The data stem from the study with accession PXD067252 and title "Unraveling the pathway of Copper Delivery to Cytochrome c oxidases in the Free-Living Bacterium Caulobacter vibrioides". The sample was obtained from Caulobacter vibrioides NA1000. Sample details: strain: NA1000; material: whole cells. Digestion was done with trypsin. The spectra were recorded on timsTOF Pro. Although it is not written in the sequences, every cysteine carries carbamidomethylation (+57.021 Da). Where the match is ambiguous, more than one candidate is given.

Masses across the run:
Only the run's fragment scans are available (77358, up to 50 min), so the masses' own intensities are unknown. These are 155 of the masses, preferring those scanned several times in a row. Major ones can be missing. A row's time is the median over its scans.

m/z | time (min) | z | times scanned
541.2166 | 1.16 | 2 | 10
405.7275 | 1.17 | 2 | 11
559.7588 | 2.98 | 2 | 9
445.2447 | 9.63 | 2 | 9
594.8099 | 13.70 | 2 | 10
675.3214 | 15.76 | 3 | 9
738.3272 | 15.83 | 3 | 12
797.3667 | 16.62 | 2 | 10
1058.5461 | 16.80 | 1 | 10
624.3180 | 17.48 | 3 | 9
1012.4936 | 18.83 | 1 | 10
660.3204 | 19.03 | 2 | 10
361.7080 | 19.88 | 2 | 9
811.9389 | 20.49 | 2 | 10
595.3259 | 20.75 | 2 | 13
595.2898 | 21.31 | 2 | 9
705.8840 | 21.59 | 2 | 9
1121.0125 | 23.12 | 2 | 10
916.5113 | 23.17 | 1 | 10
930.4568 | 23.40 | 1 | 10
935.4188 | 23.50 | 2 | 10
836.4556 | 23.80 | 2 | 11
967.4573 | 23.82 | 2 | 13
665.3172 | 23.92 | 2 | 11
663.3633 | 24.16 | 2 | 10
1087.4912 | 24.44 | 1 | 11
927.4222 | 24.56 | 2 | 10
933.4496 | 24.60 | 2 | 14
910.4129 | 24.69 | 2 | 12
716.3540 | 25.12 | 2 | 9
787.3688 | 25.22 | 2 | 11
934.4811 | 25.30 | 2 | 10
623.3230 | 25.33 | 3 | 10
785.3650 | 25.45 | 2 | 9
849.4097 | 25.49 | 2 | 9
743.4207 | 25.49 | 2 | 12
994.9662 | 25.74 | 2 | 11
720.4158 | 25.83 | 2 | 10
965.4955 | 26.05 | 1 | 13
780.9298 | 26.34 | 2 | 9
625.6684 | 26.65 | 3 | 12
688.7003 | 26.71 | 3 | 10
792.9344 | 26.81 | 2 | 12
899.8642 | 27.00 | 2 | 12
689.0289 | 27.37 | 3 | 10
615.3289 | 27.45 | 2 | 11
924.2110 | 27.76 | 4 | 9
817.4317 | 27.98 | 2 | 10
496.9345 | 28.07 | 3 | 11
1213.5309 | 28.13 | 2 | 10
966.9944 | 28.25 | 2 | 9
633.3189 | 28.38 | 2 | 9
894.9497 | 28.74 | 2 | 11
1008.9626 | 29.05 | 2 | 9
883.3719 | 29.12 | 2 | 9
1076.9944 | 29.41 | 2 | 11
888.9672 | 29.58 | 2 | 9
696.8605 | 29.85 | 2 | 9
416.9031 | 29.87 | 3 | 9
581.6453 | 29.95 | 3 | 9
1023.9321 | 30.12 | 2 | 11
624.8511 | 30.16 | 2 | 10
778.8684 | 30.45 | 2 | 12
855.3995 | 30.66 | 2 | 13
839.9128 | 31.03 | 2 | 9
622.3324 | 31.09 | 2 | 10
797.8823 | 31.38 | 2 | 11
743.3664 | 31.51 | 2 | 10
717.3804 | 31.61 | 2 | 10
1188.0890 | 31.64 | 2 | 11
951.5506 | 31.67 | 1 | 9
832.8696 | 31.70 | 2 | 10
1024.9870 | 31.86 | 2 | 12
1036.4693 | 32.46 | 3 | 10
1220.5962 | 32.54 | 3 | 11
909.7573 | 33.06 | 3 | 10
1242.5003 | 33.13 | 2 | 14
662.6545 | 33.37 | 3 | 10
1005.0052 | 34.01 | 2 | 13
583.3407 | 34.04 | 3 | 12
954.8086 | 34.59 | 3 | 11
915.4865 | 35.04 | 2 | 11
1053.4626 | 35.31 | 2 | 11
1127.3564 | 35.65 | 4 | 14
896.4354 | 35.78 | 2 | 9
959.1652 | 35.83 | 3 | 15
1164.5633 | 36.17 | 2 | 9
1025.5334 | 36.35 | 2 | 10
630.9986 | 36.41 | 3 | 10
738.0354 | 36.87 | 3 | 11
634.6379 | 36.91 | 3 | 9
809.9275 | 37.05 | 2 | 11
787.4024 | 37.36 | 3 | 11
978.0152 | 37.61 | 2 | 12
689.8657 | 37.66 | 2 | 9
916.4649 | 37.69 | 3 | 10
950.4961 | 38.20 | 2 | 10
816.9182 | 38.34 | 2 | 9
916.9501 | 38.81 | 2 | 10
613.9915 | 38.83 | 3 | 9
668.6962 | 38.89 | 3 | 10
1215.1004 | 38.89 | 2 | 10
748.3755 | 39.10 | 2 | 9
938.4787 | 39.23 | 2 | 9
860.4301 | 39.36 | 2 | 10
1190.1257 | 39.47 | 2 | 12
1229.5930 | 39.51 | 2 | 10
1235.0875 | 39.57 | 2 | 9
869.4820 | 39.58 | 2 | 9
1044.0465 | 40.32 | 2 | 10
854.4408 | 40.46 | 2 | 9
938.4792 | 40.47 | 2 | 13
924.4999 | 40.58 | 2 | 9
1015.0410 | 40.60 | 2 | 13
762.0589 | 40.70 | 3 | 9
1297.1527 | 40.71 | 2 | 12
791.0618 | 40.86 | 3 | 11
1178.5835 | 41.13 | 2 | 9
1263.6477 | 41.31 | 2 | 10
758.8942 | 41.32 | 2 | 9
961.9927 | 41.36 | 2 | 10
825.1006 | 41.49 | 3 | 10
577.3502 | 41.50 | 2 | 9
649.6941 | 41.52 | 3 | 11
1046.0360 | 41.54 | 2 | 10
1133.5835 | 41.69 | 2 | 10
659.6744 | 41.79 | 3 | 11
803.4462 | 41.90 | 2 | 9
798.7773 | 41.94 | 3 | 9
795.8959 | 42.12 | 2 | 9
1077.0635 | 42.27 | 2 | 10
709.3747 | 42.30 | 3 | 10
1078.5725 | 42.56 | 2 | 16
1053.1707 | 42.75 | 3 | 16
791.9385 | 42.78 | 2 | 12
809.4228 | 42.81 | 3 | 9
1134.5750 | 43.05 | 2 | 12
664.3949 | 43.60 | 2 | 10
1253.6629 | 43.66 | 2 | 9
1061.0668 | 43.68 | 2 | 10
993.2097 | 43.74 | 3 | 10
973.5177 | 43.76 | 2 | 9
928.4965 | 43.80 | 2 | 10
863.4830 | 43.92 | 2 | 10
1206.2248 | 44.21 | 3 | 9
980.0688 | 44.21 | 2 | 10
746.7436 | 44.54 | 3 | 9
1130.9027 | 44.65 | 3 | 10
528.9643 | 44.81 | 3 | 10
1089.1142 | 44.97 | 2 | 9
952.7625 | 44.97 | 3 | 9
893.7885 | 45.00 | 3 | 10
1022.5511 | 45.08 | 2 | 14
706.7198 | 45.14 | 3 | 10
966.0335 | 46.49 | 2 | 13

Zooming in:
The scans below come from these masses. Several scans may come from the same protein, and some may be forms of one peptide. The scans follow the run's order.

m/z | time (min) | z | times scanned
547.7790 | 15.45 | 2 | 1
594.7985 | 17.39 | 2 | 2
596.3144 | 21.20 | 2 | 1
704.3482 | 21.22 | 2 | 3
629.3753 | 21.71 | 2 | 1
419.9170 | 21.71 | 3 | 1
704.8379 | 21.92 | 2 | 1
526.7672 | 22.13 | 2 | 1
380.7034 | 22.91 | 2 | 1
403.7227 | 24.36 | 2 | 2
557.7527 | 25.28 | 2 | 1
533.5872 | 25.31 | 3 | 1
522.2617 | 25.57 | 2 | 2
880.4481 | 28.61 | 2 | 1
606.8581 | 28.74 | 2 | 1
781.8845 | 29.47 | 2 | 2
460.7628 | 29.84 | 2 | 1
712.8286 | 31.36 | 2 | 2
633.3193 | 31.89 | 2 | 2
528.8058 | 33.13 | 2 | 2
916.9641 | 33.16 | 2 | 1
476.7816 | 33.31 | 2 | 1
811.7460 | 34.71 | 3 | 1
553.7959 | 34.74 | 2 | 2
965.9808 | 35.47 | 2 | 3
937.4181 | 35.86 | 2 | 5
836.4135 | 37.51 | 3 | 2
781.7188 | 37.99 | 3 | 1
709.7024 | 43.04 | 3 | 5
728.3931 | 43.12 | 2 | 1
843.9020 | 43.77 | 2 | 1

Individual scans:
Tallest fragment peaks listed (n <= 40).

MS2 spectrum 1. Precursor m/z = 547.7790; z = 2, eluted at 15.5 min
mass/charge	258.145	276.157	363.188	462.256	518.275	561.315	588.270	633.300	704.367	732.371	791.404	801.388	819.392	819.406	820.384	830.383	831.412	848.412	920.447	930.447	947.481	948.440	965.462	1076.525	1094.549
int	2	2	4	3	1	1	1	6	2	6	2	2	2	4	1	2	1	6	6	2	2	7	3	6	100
ID: no peptide assigned

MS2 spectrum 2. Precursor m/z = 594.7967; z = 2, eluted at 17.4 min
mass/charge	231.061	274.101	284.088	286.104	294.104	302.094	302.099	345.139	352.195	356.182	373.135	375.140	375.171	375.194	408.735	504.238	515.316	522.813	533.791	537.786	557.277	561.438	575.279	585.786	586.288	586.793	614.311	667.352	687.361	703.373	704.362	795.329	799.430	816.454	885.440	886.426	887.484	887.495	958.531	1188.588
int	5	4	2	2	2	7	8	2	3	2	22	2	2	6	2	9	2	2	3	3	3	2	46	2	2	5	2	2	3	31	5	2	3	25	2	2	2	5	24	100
ID: DDAALKAEAER [99%]
Source protein: NAD(P)H-quinone reductase (CCNA_00205, A0A0H3C4P7)
Peak identities: 375.19 is y3 | 504.24 is y4 | 575.28 is y5 | 703.37 is y6 | 352.20 is y6++ | 816.45 is y7 | 408.74 is y7++ | 887.50 is y8 | 958.53 is y9 | 231.06 is b2 | 302.10 is b3 | 373.14 is b4 | 614.31 is b6 | 885.44 is b9 | 557.28 is y5-H2O | 799.43 is y7-NH3 | 284.09 is b3-H2O | 667.35 is b7-H2O | 274.10 is a3 | 345.14 is a4 | 585.79 is parent-H2O++ | 586.29 is parent-NH3++ | 1188.59 is parent

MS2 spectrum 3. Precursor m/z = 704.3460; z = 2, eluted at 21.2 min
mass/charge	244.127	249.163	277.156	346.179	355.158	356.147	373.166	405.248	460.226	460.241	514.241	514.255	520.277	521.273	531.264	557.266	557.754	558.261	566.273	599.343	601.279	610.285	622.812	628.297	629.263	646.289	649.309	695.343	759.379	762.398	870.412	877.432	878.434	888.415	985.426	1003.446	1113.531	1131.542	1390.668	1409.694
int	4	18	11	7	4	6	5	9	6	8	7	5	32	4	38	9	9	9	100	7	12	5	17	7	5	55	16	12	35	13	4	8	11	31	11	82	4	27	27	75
ID: YLKDELDANGNR [99%]
Source protein: LPS-assembly protein LptD (lptD, A0A0H3CA88)
Peak identities: 346.18 is y3 | 460.23 is y4 | 531.26 is y5 | 646.29 is y6 | 759.38 is y7 | 888.42 is y8 | 1003.45 is y9 | 1131.54 is y10 | 566.27 is y10++ | 622.81 is y11++ | 277.16 is b2 | 405.25 is b3 | 520.28 is b4 | 649.31 is b5 | 762.40 is b6 | 877.43 is b7 | 514.24 is y5-NH3 | 629.26 is y6-NH3 | 870.41 is y8-H2O | 985.43 is y9-H2O | 1113.53 is y10-H2O | 557.27 is y10-H2O++ | 557.75 is y10-NH3++ | 249.16 is a2 | 695.34 is parent-H2O++ | 244.13 is KD internal | 558.26 is y10-NH3++ 13C

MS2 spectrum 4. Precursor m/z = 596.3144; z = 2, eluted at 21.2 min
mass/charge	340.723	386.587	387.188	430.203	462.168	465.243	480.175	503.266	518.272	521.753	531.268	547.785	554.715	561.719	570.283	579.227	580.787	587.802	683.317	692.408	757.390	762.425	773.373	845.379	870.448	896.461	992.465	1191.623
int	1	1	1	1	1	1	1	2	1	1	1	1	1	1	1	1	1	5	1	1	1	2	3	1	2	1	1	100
ID: RSGEAQAGIFR [90%]
Source protein: Ribosomal RNA large subunit methyltransferase J (rlmJ, A0A0H3C6L3)
Peak identities: 762.43 is y7 | 518.27 is y10++ | 430.20 is b4 | 870.45 is b9 | 683.32 is b7-NH3 | 587.80 is parent-NH3++ | 1191.62 is parent

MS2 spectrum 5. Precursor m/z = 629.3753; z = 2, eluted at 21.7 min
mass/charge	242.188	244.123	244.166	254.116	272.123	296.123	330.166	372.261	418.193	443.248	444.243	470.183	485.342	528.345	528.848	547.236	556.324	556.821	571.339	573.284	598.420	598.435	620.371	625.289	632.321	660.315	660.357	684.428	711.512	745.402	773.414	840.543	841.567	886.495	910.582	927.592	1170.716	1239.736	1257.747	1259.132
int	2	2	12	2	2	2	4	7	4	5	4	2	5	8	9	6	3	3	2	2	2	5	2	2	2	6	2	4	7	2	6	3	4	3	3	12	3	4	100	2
ID: SDKSELLLKPK [99%]
Source protein: ATP12 family chaperone protein (CCNA_02056, A0A0H3C829)
Peak identities: 244.17 is y2 | 372.26 is y3 | 485.34 is y4 | 598.44 is y5 | 711.51 is y6 | 840.54 is y7 | 927.59 is y8 | 528.35 is y9++ | 1170.72 is y10 | 418.19 is b4 | 547.24 is b5 | 660.32 is b6 | 773.41 is b7 | 886.50 is b8 | 556.32 is b10++ | 632.32 is a6 | 620.37 is parent-H2O++ | 1257.75 is parent | 330.17 is SEL internal | 443.25 is SELL internal | 528.85 is y9++ 13C | 556.82 is b10++ 13C

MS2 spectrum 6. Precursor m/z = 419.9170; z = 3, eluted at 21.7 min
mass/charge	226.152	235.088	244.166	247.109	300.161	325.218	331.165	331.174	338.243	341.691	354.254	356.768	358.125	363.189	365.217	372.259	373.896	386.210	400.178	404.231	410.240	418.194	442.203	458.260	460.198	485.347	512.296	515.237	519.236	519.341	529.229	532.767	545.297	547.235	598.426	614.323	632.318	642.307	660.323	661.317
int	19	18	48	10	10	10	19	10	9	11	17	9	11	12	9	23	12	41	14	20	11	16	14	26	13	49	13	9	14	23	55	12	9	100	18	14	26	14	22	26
Same neutral mass as scan 5, in a different charge state and at about the same time. Recurring here: that scan's b4, b5, b6, y2, y3, y4 and y5.
ID: SDKSELLLKPK [99%]
Source protein: ATP12 family chaperone protein (CCNA_02056, A0A0H3C829)
Peak identities: 244.17 is y2 | 372.26 is y3 | 485.35 is y4 | 598.43 is y5 | 331.17 is b3 | 418.19 is b4 | 547.24 is b5 | 660.32 is b6 | 354.25 is y3-H2O | 519.34 is y9-H2O++ | 400.18 is b4-H2O | 529.23 is b5-H2O | 642.31 is b6-H2O | 458.26 is KSEL internal

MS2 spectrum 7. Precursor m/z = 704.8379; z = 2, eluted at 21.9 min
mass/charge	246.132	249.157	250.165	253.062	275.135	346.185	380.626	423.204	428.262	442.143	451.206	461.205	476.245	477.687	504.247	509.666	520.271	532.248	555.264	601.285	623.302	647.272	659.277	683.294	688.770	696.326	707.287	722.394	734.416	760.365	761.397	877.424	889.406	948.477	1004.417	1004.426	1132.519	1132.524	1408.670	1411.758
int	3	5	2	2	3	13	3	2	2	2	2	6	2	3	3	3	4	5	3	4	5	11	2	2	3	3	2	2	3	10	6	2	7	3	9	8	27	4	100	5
Against scan 3, the neutral mass is about 0.98 Da heavier. The peaks in common include that scan's b4, b7 and y3. Moved by the same mass: scan 3's y4 to 461.21, y5 to 532.25, y6 to 647.27, y7 to 760.37, y8 to 889.41.
ID: YLKDELDAN[Deamidated]GNR [99%]
Source protein: LPS-assembly protein LptD (lptD, A0A0H3CA88)
Peak identities: 346.19 is y3 | 461.21 is y4 | 532.25 is y5 | 647.27 is y6 | 760.37 is y7 | 889.41 is y8 | 1004.43 is y9 | 1132.52 is y10 | 623.30 is y11++ | 520.27 is b4 | 877.42 is b7 | 948.48 is b8 | 249.16 is a2 | 696.33 is parent-NH3++ | 1408.67 is parent

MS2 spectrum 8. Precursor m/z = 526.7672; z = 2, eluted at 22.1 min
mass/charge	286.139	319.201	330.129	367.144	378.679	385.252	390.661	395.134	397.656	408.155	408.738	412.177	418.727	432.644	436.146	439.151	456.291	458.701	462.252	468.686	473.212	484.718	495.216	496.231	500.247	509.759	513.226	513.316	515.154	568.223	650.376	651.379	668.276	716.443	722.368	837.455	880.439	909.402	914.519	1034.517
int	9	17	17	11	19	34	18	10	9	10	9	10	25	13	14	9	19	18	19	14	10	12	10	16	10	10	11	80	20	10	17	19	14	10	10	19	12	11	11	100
ID: ESWHGAPLR [99%]
Source protein: histidine kinase (CCNA_03272, A0A0H3CB79)
Peak identities: 385.25 is y3 | 456.29 is y4 | 513.32 is y5 | 650.38 is y6 | 418.73 is y7++ | 462.25 is y8++ | 668.28 is b6

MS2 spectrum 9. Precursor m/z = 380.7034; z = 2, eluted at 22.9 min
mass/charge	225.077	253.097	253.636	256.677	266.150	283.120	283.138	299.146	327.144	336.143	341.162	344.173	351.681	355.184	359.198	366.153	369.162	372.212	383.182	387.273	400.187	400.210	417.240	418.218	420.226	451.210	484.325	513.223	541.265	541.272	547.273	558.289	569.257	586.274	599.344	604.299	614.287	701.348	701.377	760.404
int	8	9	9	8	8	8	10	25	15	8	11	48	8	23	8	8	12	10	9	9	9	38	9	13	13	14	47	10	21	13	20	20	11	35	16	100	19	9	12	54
ID: no confident match

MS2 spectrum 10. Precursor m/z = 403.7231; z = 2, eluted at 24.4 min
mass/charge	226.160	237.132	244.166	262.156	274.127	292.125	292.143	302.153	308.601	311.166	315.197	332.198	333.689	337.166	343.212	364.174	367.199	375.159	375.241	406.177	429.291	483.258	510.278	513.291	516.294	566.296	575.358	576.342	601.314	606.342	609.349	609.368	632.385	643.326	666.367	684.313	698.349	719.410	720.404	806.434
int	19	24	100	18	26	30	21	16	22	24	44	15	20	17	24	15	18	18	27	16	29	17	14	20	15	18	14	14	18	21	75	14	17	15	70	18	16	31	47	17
ID: SSGFLAPK [99%]
Source protein: LPS-assembly protein LptD (lptD, A0A0H3CA88)
Peak identities: 244.17 is y2 | 575.36 is y5 | 632.39 is y6 | 719.41 is y7 | 332.20 is FLA internal

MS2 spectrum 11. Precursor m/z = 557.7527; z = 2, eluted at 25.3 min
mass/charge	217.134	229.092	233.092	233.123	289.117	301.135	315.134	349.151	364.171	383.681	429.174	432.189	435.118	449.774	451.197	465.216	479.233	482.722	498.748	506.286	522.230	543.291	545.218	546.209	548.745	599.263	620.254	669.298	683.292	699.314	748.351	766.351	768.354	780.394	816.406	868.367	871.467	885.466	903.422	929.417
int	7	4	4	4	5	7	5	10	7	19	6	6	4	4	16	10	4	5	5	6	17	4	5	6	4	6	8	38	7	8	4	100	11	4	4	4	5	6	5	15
ID: ANYPFASCGK [99%]
Source protein: Endonuclease/exonuclease/phosphatase family protein (CCNA_01656, A0A0H3C8H1)
Peak identities: 364.17 is y3 | 451.20 is y4 | 522.23 is y5 | 669.30 is y6 | 766.35 is y7 | 383.68 is y7++ | 929.42 is y8 | 465.22 is y8++ | 349.15 is b3 | 748.35 is y7-H2O | 429.17 is b4-NH3 | 548.75 is parent-H2O++ | 479.23 is YPFA internal | 620.25 is PFASCG internal

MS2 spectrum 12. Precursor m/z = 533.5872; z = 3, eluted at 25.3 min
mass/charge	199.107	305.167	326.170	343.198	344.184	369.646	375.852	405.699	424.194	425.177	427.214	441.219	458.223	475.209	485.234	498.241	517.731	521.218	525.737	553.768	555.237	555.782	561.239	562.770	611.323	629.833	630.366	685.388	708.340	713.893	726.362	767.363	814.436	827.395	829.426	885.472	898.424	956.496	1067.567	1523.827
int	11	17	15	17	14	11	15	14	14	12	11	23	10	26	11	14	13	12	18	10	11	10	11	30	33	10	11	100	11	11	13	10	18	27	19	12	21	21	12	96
ID: LTEMPEATDAVHER [99%]
Source protein: histidine kinase (CCNA_00248, A0A0H3C350)
Peak identities: 441.22 is y3 | 611.32 is y5 | 726.36 is y6 | 827.40 is y7 | 898.42 is y8 | 562.77 is y10++ | 344.18 is b3 | 424.19 is y3-NH3 | 708.34 is y6-H2O | 553.77 is y10-H2O++ | 326.17 is b3-H2O

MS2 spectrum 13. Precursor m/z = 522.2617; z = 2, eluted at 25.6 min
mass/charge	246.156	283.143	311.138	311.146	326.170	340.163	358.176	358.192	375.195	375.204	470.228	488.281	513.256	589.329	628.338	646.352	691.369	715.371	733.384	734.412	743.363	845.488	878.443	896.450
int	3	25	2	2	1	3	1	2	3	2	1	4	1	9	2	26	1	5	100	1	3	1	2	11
ID: FYSGTLEAR [99%]
Source protein: LPS-assembly protein LptD (lptD, A0A0H3CA88)
Peak identities: 246.16 is y2 | 375.20 is y3 | 488.28 is y4 | 589.33 is y5 | 646.35 is y6 | 733.38 is y7 | 896.45 is y8 | 311.14 is b2 | 358.18 is y3-NH3 | 628.34 is y6-H2O | 715.37 is y7-H2O | 358.19 is y7-H2O++ | 878.44 is y8-H2O | 283.14 is a2 | 513.26 is parent-H2O++

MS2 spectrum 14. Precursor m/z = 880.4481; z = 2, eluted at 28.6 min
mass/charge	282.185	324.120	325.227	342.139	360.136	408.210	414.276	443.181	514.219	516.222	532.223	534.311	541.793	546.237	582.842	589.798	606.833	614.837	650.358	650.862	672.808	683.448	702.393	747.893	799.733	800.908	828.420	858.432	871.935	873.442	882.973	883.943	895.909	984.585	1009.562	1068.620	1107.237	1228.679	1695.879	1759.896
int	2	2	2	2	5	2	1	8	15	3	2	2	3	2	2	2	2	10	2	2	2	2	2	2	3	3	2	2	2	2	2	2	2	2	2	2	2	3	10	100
ID: [Acetyl]-TDTTAPM[Oxidation]TEALRPVAK [90%]
Source protein: Conserved hypothetical membrane protein (CCNA_00751, A0A0H3C6I9)
Peak identities: 414.28 is y4 | 683.45 is y6 | 984.59 is y9 | 1228.68 is y11 | 614.84 is y11++ | 650.36 is y12++ | 360.14 is b3 | 532.22 is b5 | 582.84 is y11-CH4SO++ | 443.18 is b4-H2O | 514.22 is b5-H2O | 871.94 is parent-NH3++ | 1759.90 is parent | 650.86 is y12++ 13C

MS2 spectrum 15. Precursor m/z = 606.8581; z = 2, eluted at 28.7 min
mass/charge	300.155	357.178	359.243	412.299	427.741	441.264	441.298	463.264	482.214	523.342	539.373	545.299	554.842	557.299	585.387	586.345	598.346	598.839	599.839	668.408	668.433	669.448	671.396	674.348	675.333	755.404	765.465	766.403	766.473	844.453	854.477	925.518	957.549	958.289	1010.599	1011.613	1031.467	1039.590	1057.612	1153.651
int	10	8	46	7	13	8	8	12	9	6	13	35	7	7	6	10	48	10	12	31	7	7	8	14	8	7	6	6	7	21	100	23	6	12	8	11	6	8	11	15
ID: RVLAVEADALR [99%]
Source protein: Arabinose-5-phosphate isomerase (CCNA_02346, A0A0H3CA79)
Peak identities: 359.24 is y3 | 545.30 is y5 | 674.35 is y6 | 844.45 is y8 | 957.55 is y9 | 539.37 is b5 | 668.41 is b6 | 854.48 is b8 | 427.74 is b8++ | 925.52 is b9 | 463.26 is b9++ | 755.40 is y7-H2O | 1039.59 is y10-NH3 | 598.35 is parent-NH3++ | 300.16 is AVE internal

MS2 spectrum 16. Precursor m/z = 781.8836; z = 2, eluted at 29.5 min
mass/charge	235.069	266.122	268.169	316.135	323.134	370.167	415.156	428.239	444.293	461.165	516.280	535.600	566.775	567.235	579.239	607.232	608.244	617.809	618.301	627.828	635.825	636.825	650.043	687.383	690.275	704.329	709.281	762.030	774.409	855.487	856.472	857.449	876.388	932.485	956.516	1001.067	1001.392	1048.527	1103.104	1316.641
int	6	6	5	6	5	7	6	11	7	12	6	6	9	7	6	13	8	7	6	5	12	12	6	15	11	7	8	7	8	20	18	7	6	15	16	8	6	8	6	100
ID: YEQGETPAPLCVAK [90%]
Source protein: Flagellar biosynthetic protein FlhB (flhB, A0A0H3C7D6)
Peak identities: 687.38 is y6 | 855.49 is y8 | 428.24 is y8++ | 956.52 is y9 | 635.83 is y12++ | 607.23 is b5 | 461.17 is b4-NH3 | 690.28 is b6-H2O | 579.24 is a5
Likely interfering peptide: FVPATDASSNEGLVR/2 at m/z 781.90, with 444.29 is y4 | 516.28 is b5 | 774.41 is y7 | 1316.64 is y13

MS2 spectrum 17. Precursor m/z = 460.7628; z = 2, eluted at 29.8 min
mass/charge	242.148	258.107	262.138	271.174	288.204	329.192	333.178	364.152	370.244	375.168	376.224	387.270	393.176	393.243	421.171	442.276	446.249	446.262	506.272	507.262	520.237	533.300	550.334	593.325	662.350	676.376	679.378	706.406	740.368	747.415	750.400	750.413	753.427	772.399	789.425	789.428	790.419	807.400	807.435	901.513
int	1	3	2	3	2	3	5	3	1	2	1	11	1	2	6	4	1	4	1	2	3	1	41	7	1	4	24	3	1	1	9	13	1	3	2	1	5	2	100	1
ID: IGAEYVLR [99%]
Source protein: Ubiquinone biosynthesis O-methyltransferase (ubiG, B8H209)
Peak identities: 288.20 is y2 | 387.27 is y3 | 550.33 is y4 | 679.38 is y5 | 750.41 is y6 | 807.44 is y7 | 242.15 is b3 | 271.17 is y2-NH3 | 370.24 is y3-NH3 | 662.35 is y5-NH3 | 789.43 is y7-H2O | 258.11 is GAE internal | 364.15 is AEY internal | 376.22 is YVL internal | 421.17 is GAEY internal

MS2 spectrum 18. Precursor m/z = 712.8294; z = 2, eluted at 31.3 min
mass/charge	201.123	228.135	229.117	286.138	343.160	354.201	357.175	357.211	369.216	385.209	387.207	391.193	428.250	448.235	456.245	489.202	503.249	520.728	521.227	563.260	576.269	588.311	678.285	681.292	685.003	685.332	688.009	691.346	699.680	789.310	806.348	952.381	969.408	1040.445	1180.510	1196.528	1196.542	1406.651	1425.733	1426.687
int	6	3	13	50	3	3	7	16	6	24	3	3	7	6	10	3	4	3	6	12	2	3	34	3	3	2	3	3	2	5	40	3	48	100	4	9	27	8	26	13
ID: DLGVAYQDDCIR [99%]
Source protein: LPS-assembly protein LptD (lptD, A0A0H3CA88)
Peak identities: 448.24 is y3 | 563.26 is y4 | 678.29 is y5 | 806.35 is y6 | 969.41 is y7 | 1040.45 is y8 | 520.73 is y8++ | 1196.54 is y10 | 229.12 is b2 | 286.14 is b3 | 385.21 is b4 | 456.25 is b5 | 789.31 is y6-NH3 | 952.38 is y7-NH3 | 201.12 is a2 | 357.21 is a4 | 428.25 is a5 | 228.14 is GVA internal

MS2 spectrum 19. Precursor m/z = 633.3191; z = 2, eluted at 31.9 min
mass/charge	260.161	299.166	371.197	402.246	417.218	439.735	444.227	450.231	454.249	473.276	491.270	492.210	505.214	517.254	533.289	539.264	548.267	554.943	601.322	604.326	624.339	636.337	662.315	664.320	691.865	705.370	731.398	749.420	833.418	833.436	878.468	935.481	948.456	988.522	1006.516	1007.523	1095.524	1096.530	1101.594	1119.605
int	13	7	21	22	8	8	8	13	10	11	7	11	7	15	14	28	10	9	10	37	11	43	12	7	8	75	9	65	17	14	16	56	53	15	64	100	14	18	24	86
ID: AVFDQTAMGVAR [99%]
Source protein: histidine kinase (CCNA_03272, A0A0H3CB79)
Peak identities: 402.25 is y4 | 533.29 is y5 | 604.33 is y6 | 705.37 is y7 | 833.44 is y8 | 417.22 is y8++ | 948.46 is y9 | 1095.52 is y10 | 548.27 is y10++ | 662.32 is b6 | 539.26 is y10-H2O++ | 492.21 is FDQT internal | 1096.53 is y10 13C

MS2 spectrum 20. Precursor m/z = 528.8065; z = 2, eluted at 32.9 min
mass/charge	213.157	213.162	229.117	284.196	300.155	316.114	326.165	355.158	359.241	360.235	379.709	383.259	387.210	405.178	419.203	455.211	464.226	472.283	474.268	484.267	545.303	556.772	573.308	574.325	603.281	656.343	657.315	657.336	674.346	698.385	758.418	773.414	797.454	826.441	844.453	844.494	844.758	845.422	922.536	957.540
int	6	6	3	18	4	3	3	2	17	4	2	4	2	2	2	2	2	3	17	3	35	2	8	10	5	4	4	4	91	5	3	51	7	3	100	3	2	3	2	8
Against scan 15, the neutral mass is about 156.10 Da lighter. Shared peaks include scan 15's y3, y5, y6, y8 and y9.
ID: VLAVEADALR [99%]
Source protein: Arabinose-5-phosphate isomerase (CCNA_02346, A0A0H3CA79)
Peak identities: 359.24 is y3 | 474.27 is y4 | 545.30 is y5 | 674.35 is y6 | 773.41 is y7 | 387.21 is y7++ | 844.45 is y8 | 957.54 is y9 | 213.16 is b2 | 284.20 is b3 | 656.34 is y6-H2O | 657.32 is y6-NH3 | 826.44 is y8-H2O | 229.12 is VE internal | 300.16 is AVE internal | 316.11 is EAD internal

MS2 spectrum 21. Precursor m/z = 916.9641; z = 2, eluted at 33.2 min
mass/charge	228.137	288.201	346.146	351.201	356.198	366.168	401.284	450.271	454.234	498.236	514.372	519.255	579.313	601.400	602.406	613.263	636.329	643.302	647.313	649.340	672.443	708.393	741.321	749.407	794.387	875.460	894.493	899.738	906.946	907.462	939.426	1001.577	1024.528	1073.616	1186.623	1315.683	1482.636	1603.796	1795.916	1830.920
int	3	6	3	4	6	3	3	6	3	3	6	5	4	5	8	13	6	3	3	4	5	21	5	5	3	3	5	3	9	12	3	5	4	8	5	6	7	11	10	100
ID: LNQYGAYESVPVTYTK [90%]
Source protein: Regulatory protein FlaEY (flaEY, P15345)
Peak identities: 708.39 is y6 | 894.49 is y8 | 228.14 is b2 | 356.20 is b3 | 519.26 is b4 | 647.31 is b6 | 939.43 is b8 | 794.39 is y14-H2O++
Likely interfering peptide: QVSSNNEASNQASLLLR/2 at m/z 915.97, with 288.20 is y2 | 514.37 is y4 | 601.40 is y5 | 672.44 is y6 | 1001.58 is y9 | 1603.80 is y15

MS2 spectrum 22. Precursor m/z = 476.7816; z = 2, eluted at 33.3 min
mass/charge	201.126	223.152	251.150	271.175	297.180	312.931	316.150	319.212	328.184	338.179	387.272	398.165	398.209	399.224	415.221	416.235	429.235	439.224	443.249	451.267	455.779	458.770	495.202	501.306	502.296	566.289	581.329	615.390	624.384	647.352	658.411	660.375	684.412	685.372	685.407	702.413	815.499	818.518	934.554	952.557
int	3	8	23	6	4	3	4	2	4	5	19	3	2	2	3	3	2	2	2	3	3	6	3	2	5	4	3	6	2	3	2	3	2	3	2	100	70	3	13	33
ID: HLSLDVLR [99%]
Source protein: Conserved hypothetical membrane protein (CCNA_00751, A0A0H3C6I9)
Peak identities: 387.27 is y3 | 502.30 is y4 | 615.39 is y5 | 702.41 is y6 | 815.50 is y7 | 251.15 is b2 | 338.18 is b3 | 451.27 is b4 | 566.29 is b5 | 271.18 is y2-NH3 | 684.41 is y6-H2O | 647.35 is b6-H2O | 223.15 is a2 | 952.56 is parent | 316.15 is SLD internal | 328.18 is LDV internal | 415.22 is SLDV internal | 429.24 is LSLD internal

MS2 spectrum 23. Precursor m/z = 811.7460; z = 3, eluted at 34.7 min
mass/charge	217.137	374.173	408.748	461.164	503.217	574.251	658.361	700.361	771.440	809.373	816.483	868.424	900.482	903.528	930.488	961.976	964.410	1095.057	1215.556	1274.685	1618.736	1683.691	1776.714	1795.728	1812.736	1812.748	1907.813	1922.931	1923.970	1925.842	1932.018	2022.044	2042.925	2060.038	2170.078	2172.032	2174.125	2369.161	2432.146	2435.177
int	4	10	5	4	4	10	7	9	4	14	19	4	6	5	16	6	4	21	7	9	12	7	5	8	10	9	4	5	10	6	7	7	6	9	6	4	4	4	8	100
ID: MIEEAPPHPSAPMAASPSVTTALK [90%]
Source protein: histidine kinase (CCNA_03272, A0A0H3CB79)
Peak identities: 816.48 is y8 | 408.75 is y8++ | 903.53 is y9 | 930.49 is y19++ | 2060.04 is y21 | 1095.06 is y22++ | 374.17 is b3 | 503.22 is b4 | 574.25 is b5 | 809.37 is b16++ | 2172.03 is y22-NH3 | 217.14 is a2

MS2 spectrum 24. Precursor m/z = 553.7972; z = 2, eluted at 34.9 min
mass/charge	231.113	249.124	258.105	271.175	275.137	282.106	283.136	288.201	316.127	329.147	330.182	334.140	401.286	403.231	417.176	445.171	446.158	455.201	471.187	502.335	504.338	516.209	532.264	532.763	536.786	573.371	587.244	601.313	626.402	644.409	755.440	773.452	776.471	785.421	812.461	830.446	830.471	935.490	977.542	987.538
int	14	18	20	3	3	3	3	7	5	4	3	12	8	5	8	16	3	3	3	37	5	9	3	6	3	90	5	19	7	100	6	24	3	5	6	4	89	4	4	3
ID: EFGEAATILR [99%]
Source protein: Oligosaccharide translocase/flippase (CCNA_00467, A0A0H3C5Y2)
Peak identities: 288.20 is y2 | 401.29 is y3 | 502.34 is y4 | 573.37 is y5 | 644.41 is y6 | 773.45 is y7 | 830.47 is y8 | 977.54 is y9 | 334.14 is b3 | 271.18 is y2-NH3 | 626.40 is y6-H2O | 755.44 is y7-H2O | 812.46 is y8-H2O | 316.13 is b3-H2O | 445.17 is b4-H2O | 516.21 is b5-H2O | 587.24 is b6-H2O | 249.12 is a2 | 329.15 is GEAA internal

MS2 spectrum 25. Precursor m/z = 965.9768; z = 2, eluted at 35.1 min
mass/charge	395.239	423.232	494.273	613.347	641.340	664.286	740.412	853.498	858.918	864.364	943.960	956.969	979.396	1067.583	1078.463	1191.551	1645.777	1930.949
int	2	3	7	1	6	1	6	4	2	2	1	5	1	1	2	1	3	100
ID: TLAHAFVIVDEAQNCSR [99%]
Source protein: PhoH-like protein (phoH, A0A0H3C556)
Peak identities: 664.29 is y5 | 864.36 is y7 | 979.40 is y8 | 1078.46 is y9 | 1191.55 is y10 | 1645.78 is y14 | 858.92 is y15++ | 423.23 is b4 | 494.27 is b5 | 641.34 is b6 | 740.41 is b7 | 853.50 is b8 | 1067.58 is b10 | 395.24 is a4 | 613.35 is a6 | 956.97 is parent-H2O++ | 1930.95 is parent

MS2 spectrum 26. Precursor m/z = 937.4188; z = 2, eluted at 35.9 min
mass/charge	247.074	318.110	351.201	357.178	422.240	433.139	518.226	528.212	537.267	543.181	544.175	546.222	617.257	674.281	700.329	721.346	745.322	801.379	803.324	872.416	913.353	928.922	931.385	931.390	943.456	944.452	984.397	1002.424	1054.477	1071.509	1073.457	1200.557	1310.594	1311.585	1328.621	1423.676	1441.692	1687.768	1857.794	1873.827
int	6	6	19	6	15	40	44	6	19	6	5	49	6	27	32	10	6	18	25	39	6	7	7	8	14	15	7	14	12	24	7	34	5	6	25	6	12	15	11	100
ID: GEMDIQEQAATYDAFGK [99%]
Source protein: Aa3 type cytochrome c oxidase subunit IV-related protein (CCNA_03415, A0A0H3CD18)
Peak identities: 351.20 is y3 | 422.24 is y4 | 537.27 is y5 | 700.33 is y6 | 801.38 is y7 | 872.42 is y8 | 943.46 is y9 | 1071.51 is y10 | 1200.56 is y11 | 1328.62 is y12 | 1441.69 is y13 | 721.35 is y13++ | 1687.77 is y15 | 318.11 is b3 | 433.14 is b4 | 546.22 is b5 | 674.28 is b6 | 803.32 is b7 | 931.39 is b8 | 1002.42 is b9 | 1073.46 is b10 | 1054.48 is y10-NH3 | 1310.59 is y12-H2O | 1311.59 is y12-NH3 | 1423.68 is y13-H2O | 528.21 is b5-H2O | 518.23 is a5 | 1873.83 is parent | 247.07 is MD internal | 357.18 is DIQ internal | 944.45 is y9 13C

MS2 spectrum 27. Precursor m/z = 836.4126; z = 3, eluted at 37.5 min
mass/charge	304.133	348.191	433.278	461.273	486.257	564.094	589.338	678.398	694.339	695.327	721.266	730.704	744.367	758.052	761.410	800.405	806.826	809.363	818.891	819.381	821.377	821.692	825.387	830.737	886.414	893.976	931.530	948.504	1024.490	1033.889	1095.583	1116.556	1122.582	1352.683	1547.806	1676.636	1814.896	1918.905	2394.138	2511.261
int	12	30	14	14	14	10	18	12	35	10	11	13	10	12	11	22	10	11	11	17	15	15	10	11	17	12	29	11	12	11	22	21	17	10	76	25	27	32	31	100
ID: not identified

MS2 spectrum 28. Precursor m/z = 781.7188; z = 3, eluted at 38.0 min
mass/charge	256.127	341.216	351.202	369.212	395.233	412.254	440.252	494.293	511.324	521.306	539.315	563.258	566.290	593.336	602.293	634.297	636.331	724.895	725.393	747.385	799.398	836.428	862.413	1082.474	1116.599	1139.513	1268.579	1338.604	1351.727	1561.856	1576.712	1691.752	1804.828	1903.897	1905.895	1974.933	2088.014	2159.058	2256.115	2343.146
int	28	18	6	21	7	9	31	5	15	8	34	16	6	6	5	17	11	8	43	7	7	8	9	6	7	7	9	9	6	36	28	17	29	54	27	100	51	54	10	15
ID: SPALAVIDTHAGAGGYDLAGEMAR [99%]
Source protein: Ribosomal RNA large subunit methyltransferase J (rlmJ, A0A0H3C6L3)
Peak identities: 563.26 is y5 | 634.30 is y6 | 747.39 is y7 | 862.41 is y8 | 1082.47 is y10 | 1139.51 is y11 | 1338.60 is y14 | 1576.71 is y16 | 1691.75 is y17 | 1804.83 is y18 | 1903.90 is y19 | 1974.93 is y20 | 2088.01 is y21 | 2159.06 is y22 | 2256.12 is y23 | 256.13 is b3 | 369.21 is b4 | 440.25 is b5 | 539.32 is b6 | 351.20 is b4-H2O | 521.31 is b6-H2O | 341.22 is a4 | 412.25 is a5 | 511.32 is a6 | 2343.15 is parent

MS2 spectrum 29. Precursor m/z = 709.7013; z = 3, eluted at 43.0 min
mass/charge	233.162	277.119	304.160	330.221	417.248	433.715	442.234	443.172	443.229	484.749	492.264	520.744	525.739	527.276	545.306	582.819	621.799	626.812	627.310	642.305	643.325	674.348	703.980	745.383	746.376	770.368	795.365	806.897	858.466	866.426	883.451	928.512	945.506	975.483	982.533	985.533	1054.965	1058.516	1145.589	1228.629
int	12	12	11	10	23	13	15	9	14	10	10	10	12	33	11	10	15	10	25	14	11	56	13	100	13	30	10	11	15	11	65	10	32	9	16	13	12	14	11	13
ID: unassigned
Several fragments fit a peptide of similar m/z: KPETDAQLVAESIAQQLER/3 at m/z 709.37, with 304.16 is y2 | 417.25 is y3 | 545.31 is y4 | 642.31 is b6 | 770.37 is b7 | 883.45 is b8

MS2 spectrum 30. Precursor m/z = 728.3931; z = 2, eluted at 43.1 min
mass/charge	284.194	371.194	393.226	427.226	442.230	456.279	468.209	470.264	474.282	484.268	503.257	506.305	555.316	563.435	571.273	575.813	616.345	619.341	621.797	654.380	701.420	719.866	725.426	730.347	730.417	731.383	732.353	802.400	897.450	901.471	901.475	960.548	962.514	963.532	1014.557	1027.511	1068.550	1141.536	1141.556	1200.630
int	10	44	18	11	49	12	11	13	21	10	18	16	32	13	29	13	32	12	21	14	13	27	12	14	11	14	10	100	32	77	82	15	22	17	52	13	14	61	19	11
ID: ALADAIVADLEAQR [99%]
Source protein: Heme chaperone HemW (CCNA_00144, A0A0H3C631)
Peak identities: 503.26 is y4 | 616.35 is y5 | 802.40 is y7 | 901.48 is y8 | 1014.56 is y9 | 1200.63 is y11 | 371.19 is b4 | 442.23 is b5 | 555.32 is b6 | 654.38 is b7 | 725.43 is b8 | 1068.55 is y10-NH3

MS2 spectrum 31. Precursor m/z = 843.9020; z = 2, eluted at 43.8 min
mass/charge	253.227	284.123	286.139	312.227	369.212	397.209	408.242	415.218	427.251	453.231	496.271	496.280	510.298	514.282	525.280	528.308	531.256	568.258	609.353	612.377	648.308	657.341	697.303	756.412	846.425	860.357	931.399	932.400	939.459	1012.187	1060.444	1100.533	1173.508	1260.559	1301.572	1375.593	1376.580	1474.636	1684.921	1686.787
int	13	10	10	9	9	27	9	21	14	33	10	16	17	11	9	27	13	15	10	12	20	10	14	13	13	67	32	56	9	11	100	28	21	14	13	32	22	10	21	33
ID: VIVDSLEAYEDFMR [99%]
Source protein: AsnC-family transcriptional regulator (CCNA_03270, A0A0H3CEG3)
Peak identities: 453.23 is y3 | 568.26 is y4 | 697.30 is y5 | 860.36 is y6 | 931.40 is y7 | 1060.44 is y8 | 1173.51 is y9 | 1260.56 is y10 | 1375.59 is y11 | 1474.64 is y12 | 312.23 is b3 | 427.25 is b4 | 514.28 is b5 | 756.41 is b7 | 496.28 is b5-H2O | 609.35 is b6-H2O | 415.22 is IVDS internal

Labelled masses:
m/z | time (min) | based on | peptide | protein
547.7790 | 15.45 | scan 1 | not assigned | -
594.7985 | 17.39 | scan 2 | DDAALKAEAER | NAD(P)H-quinone reductase (A0A0H3C4P7)
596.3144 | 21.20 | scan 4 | RSGEAQAGIFR | rlmJ
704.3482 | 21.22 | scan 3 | YLKDELDANGNR | lptD
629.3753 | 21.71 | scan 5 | SDKSELLLKPK | ATP12 family chaperone protein (A0A0H3C829)
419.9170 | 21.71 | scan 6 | SDKSELLLKPK | ATP12 family chaperone protein (A0A0H3C829)
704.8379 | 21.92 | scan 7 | YLKDELDAN[Deamidated]GNR | lptD
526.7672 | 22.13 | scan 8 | ESWHGAPLR | histidine kinase (A0A0H3CB79)
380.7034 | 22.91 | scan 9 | not assigned | -
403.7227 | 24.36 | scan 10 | SSGFLAPK | lptD
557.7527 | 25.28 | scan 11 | ANYPFASCGK | Endonuclease/exonuclease/phosphatase family protein (A0A0H3C8H1)
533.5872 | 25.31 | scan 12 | LTEMPEATDAVHER | histidine kinase (A0A0H3C350)
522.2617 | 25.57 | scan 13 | FYSGTLEAR | lptD
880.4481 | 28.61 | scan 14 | [Acetyl]-TDTTAPM[Oxidation]TEALRPVAK | Conserved hypothetical membrane protein (A0A0H3C6I9)
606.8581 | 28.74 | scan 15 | RVLAVEADALR | Arabinose-5-phosphate isomerase (A0A0H3CA79)
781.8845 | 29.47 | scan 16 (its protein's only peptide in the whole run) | YEQGETPAPLCVAK | flhB (rests on one peptide)
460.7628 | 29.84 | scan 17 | IGAEYVLR | ubiG
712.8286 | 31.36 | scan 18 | DLGVAYQDDCIR | lptD
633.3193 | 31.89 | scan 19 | AVFDQTAMGVAR | histidine kinase (A0A0H3CB79)
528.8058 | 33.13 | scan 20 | VLAVEADALR | Arabinose-5-phosphate isomerase (A0A0H3CA79)
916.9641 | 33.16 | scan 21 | LNQYGAYESVPVTYTK | flaEY
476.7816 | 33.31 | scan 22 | HLSLDVLR | Conserved hypothetical membrane protein (A0A0H3C6I9)
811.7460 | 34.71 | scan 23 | MIEEAPPHPSAPMAASPSVTTALK | histidine kinase (A0A0H3CB79)
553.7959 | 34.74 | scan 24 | EFGEAATILR | Oligosaccharide translocase/flippase (A0A0H3C5Y2)
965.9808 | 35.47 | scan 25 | TLAHAFVIVDEAQNCSR | phoH
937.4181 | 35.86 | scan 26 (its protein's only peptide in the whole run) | GEMDIQEQAATYDAFGK | Aa3 type cytochrome c oxidase subunit IV-related protein (A0A0H3CD18) (rests on one peptide)
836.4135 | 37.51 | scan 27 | not assigned | -
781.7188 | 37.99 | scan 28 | SPALAVIDTHAGAGGYDLAGEMAR | rlmJ
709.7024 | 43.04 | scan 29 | not assigned | -
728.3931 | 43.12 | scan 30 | ALADAIVADLEAQR | Heme chaperone HemW (A0A0H3C631)
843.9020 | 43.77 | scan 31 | VIVDSLEAYEDFMR | AsnC-family transcriptional regulator (A0A0H3CEG3)

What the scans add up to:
- Scans 3, 7, 10, 13 and 18: 4 peptides of LPS-assembly protein LptD (lptD, A0A0H3CA88). These scans cover residues 239-246, 293-301, 709-720 and 755-766 of its 809 residues.
- Scans 4 and 28: 2 peptides of Ribosomal RNA large subunit methyltransferase J (rlmJ, A0A0H3C6L3). These scans cover residues 32-66 of its 273 residues.
- Scans 8, 19 and 23: 3 peptides of histidine kinase (CCNA_03272, A0A0H3CB79). These scans cover residues 1-24, 148-159 and 329-337 of its 473 residues.
- Scans 14 and 22: 2 peptides of Conserved hypothetical membrane protein (CCNA_00751, A0A0H3C6I9). These scans cover residues 2-17 and 21-28 of its 413 residues.
- Scans 15 and 20: 2 peptides of Arabinose-5-phosphate isomerase (CCNA_02346, A0A0H3CA79). These scans cover residues 12-22 of its 318 residues.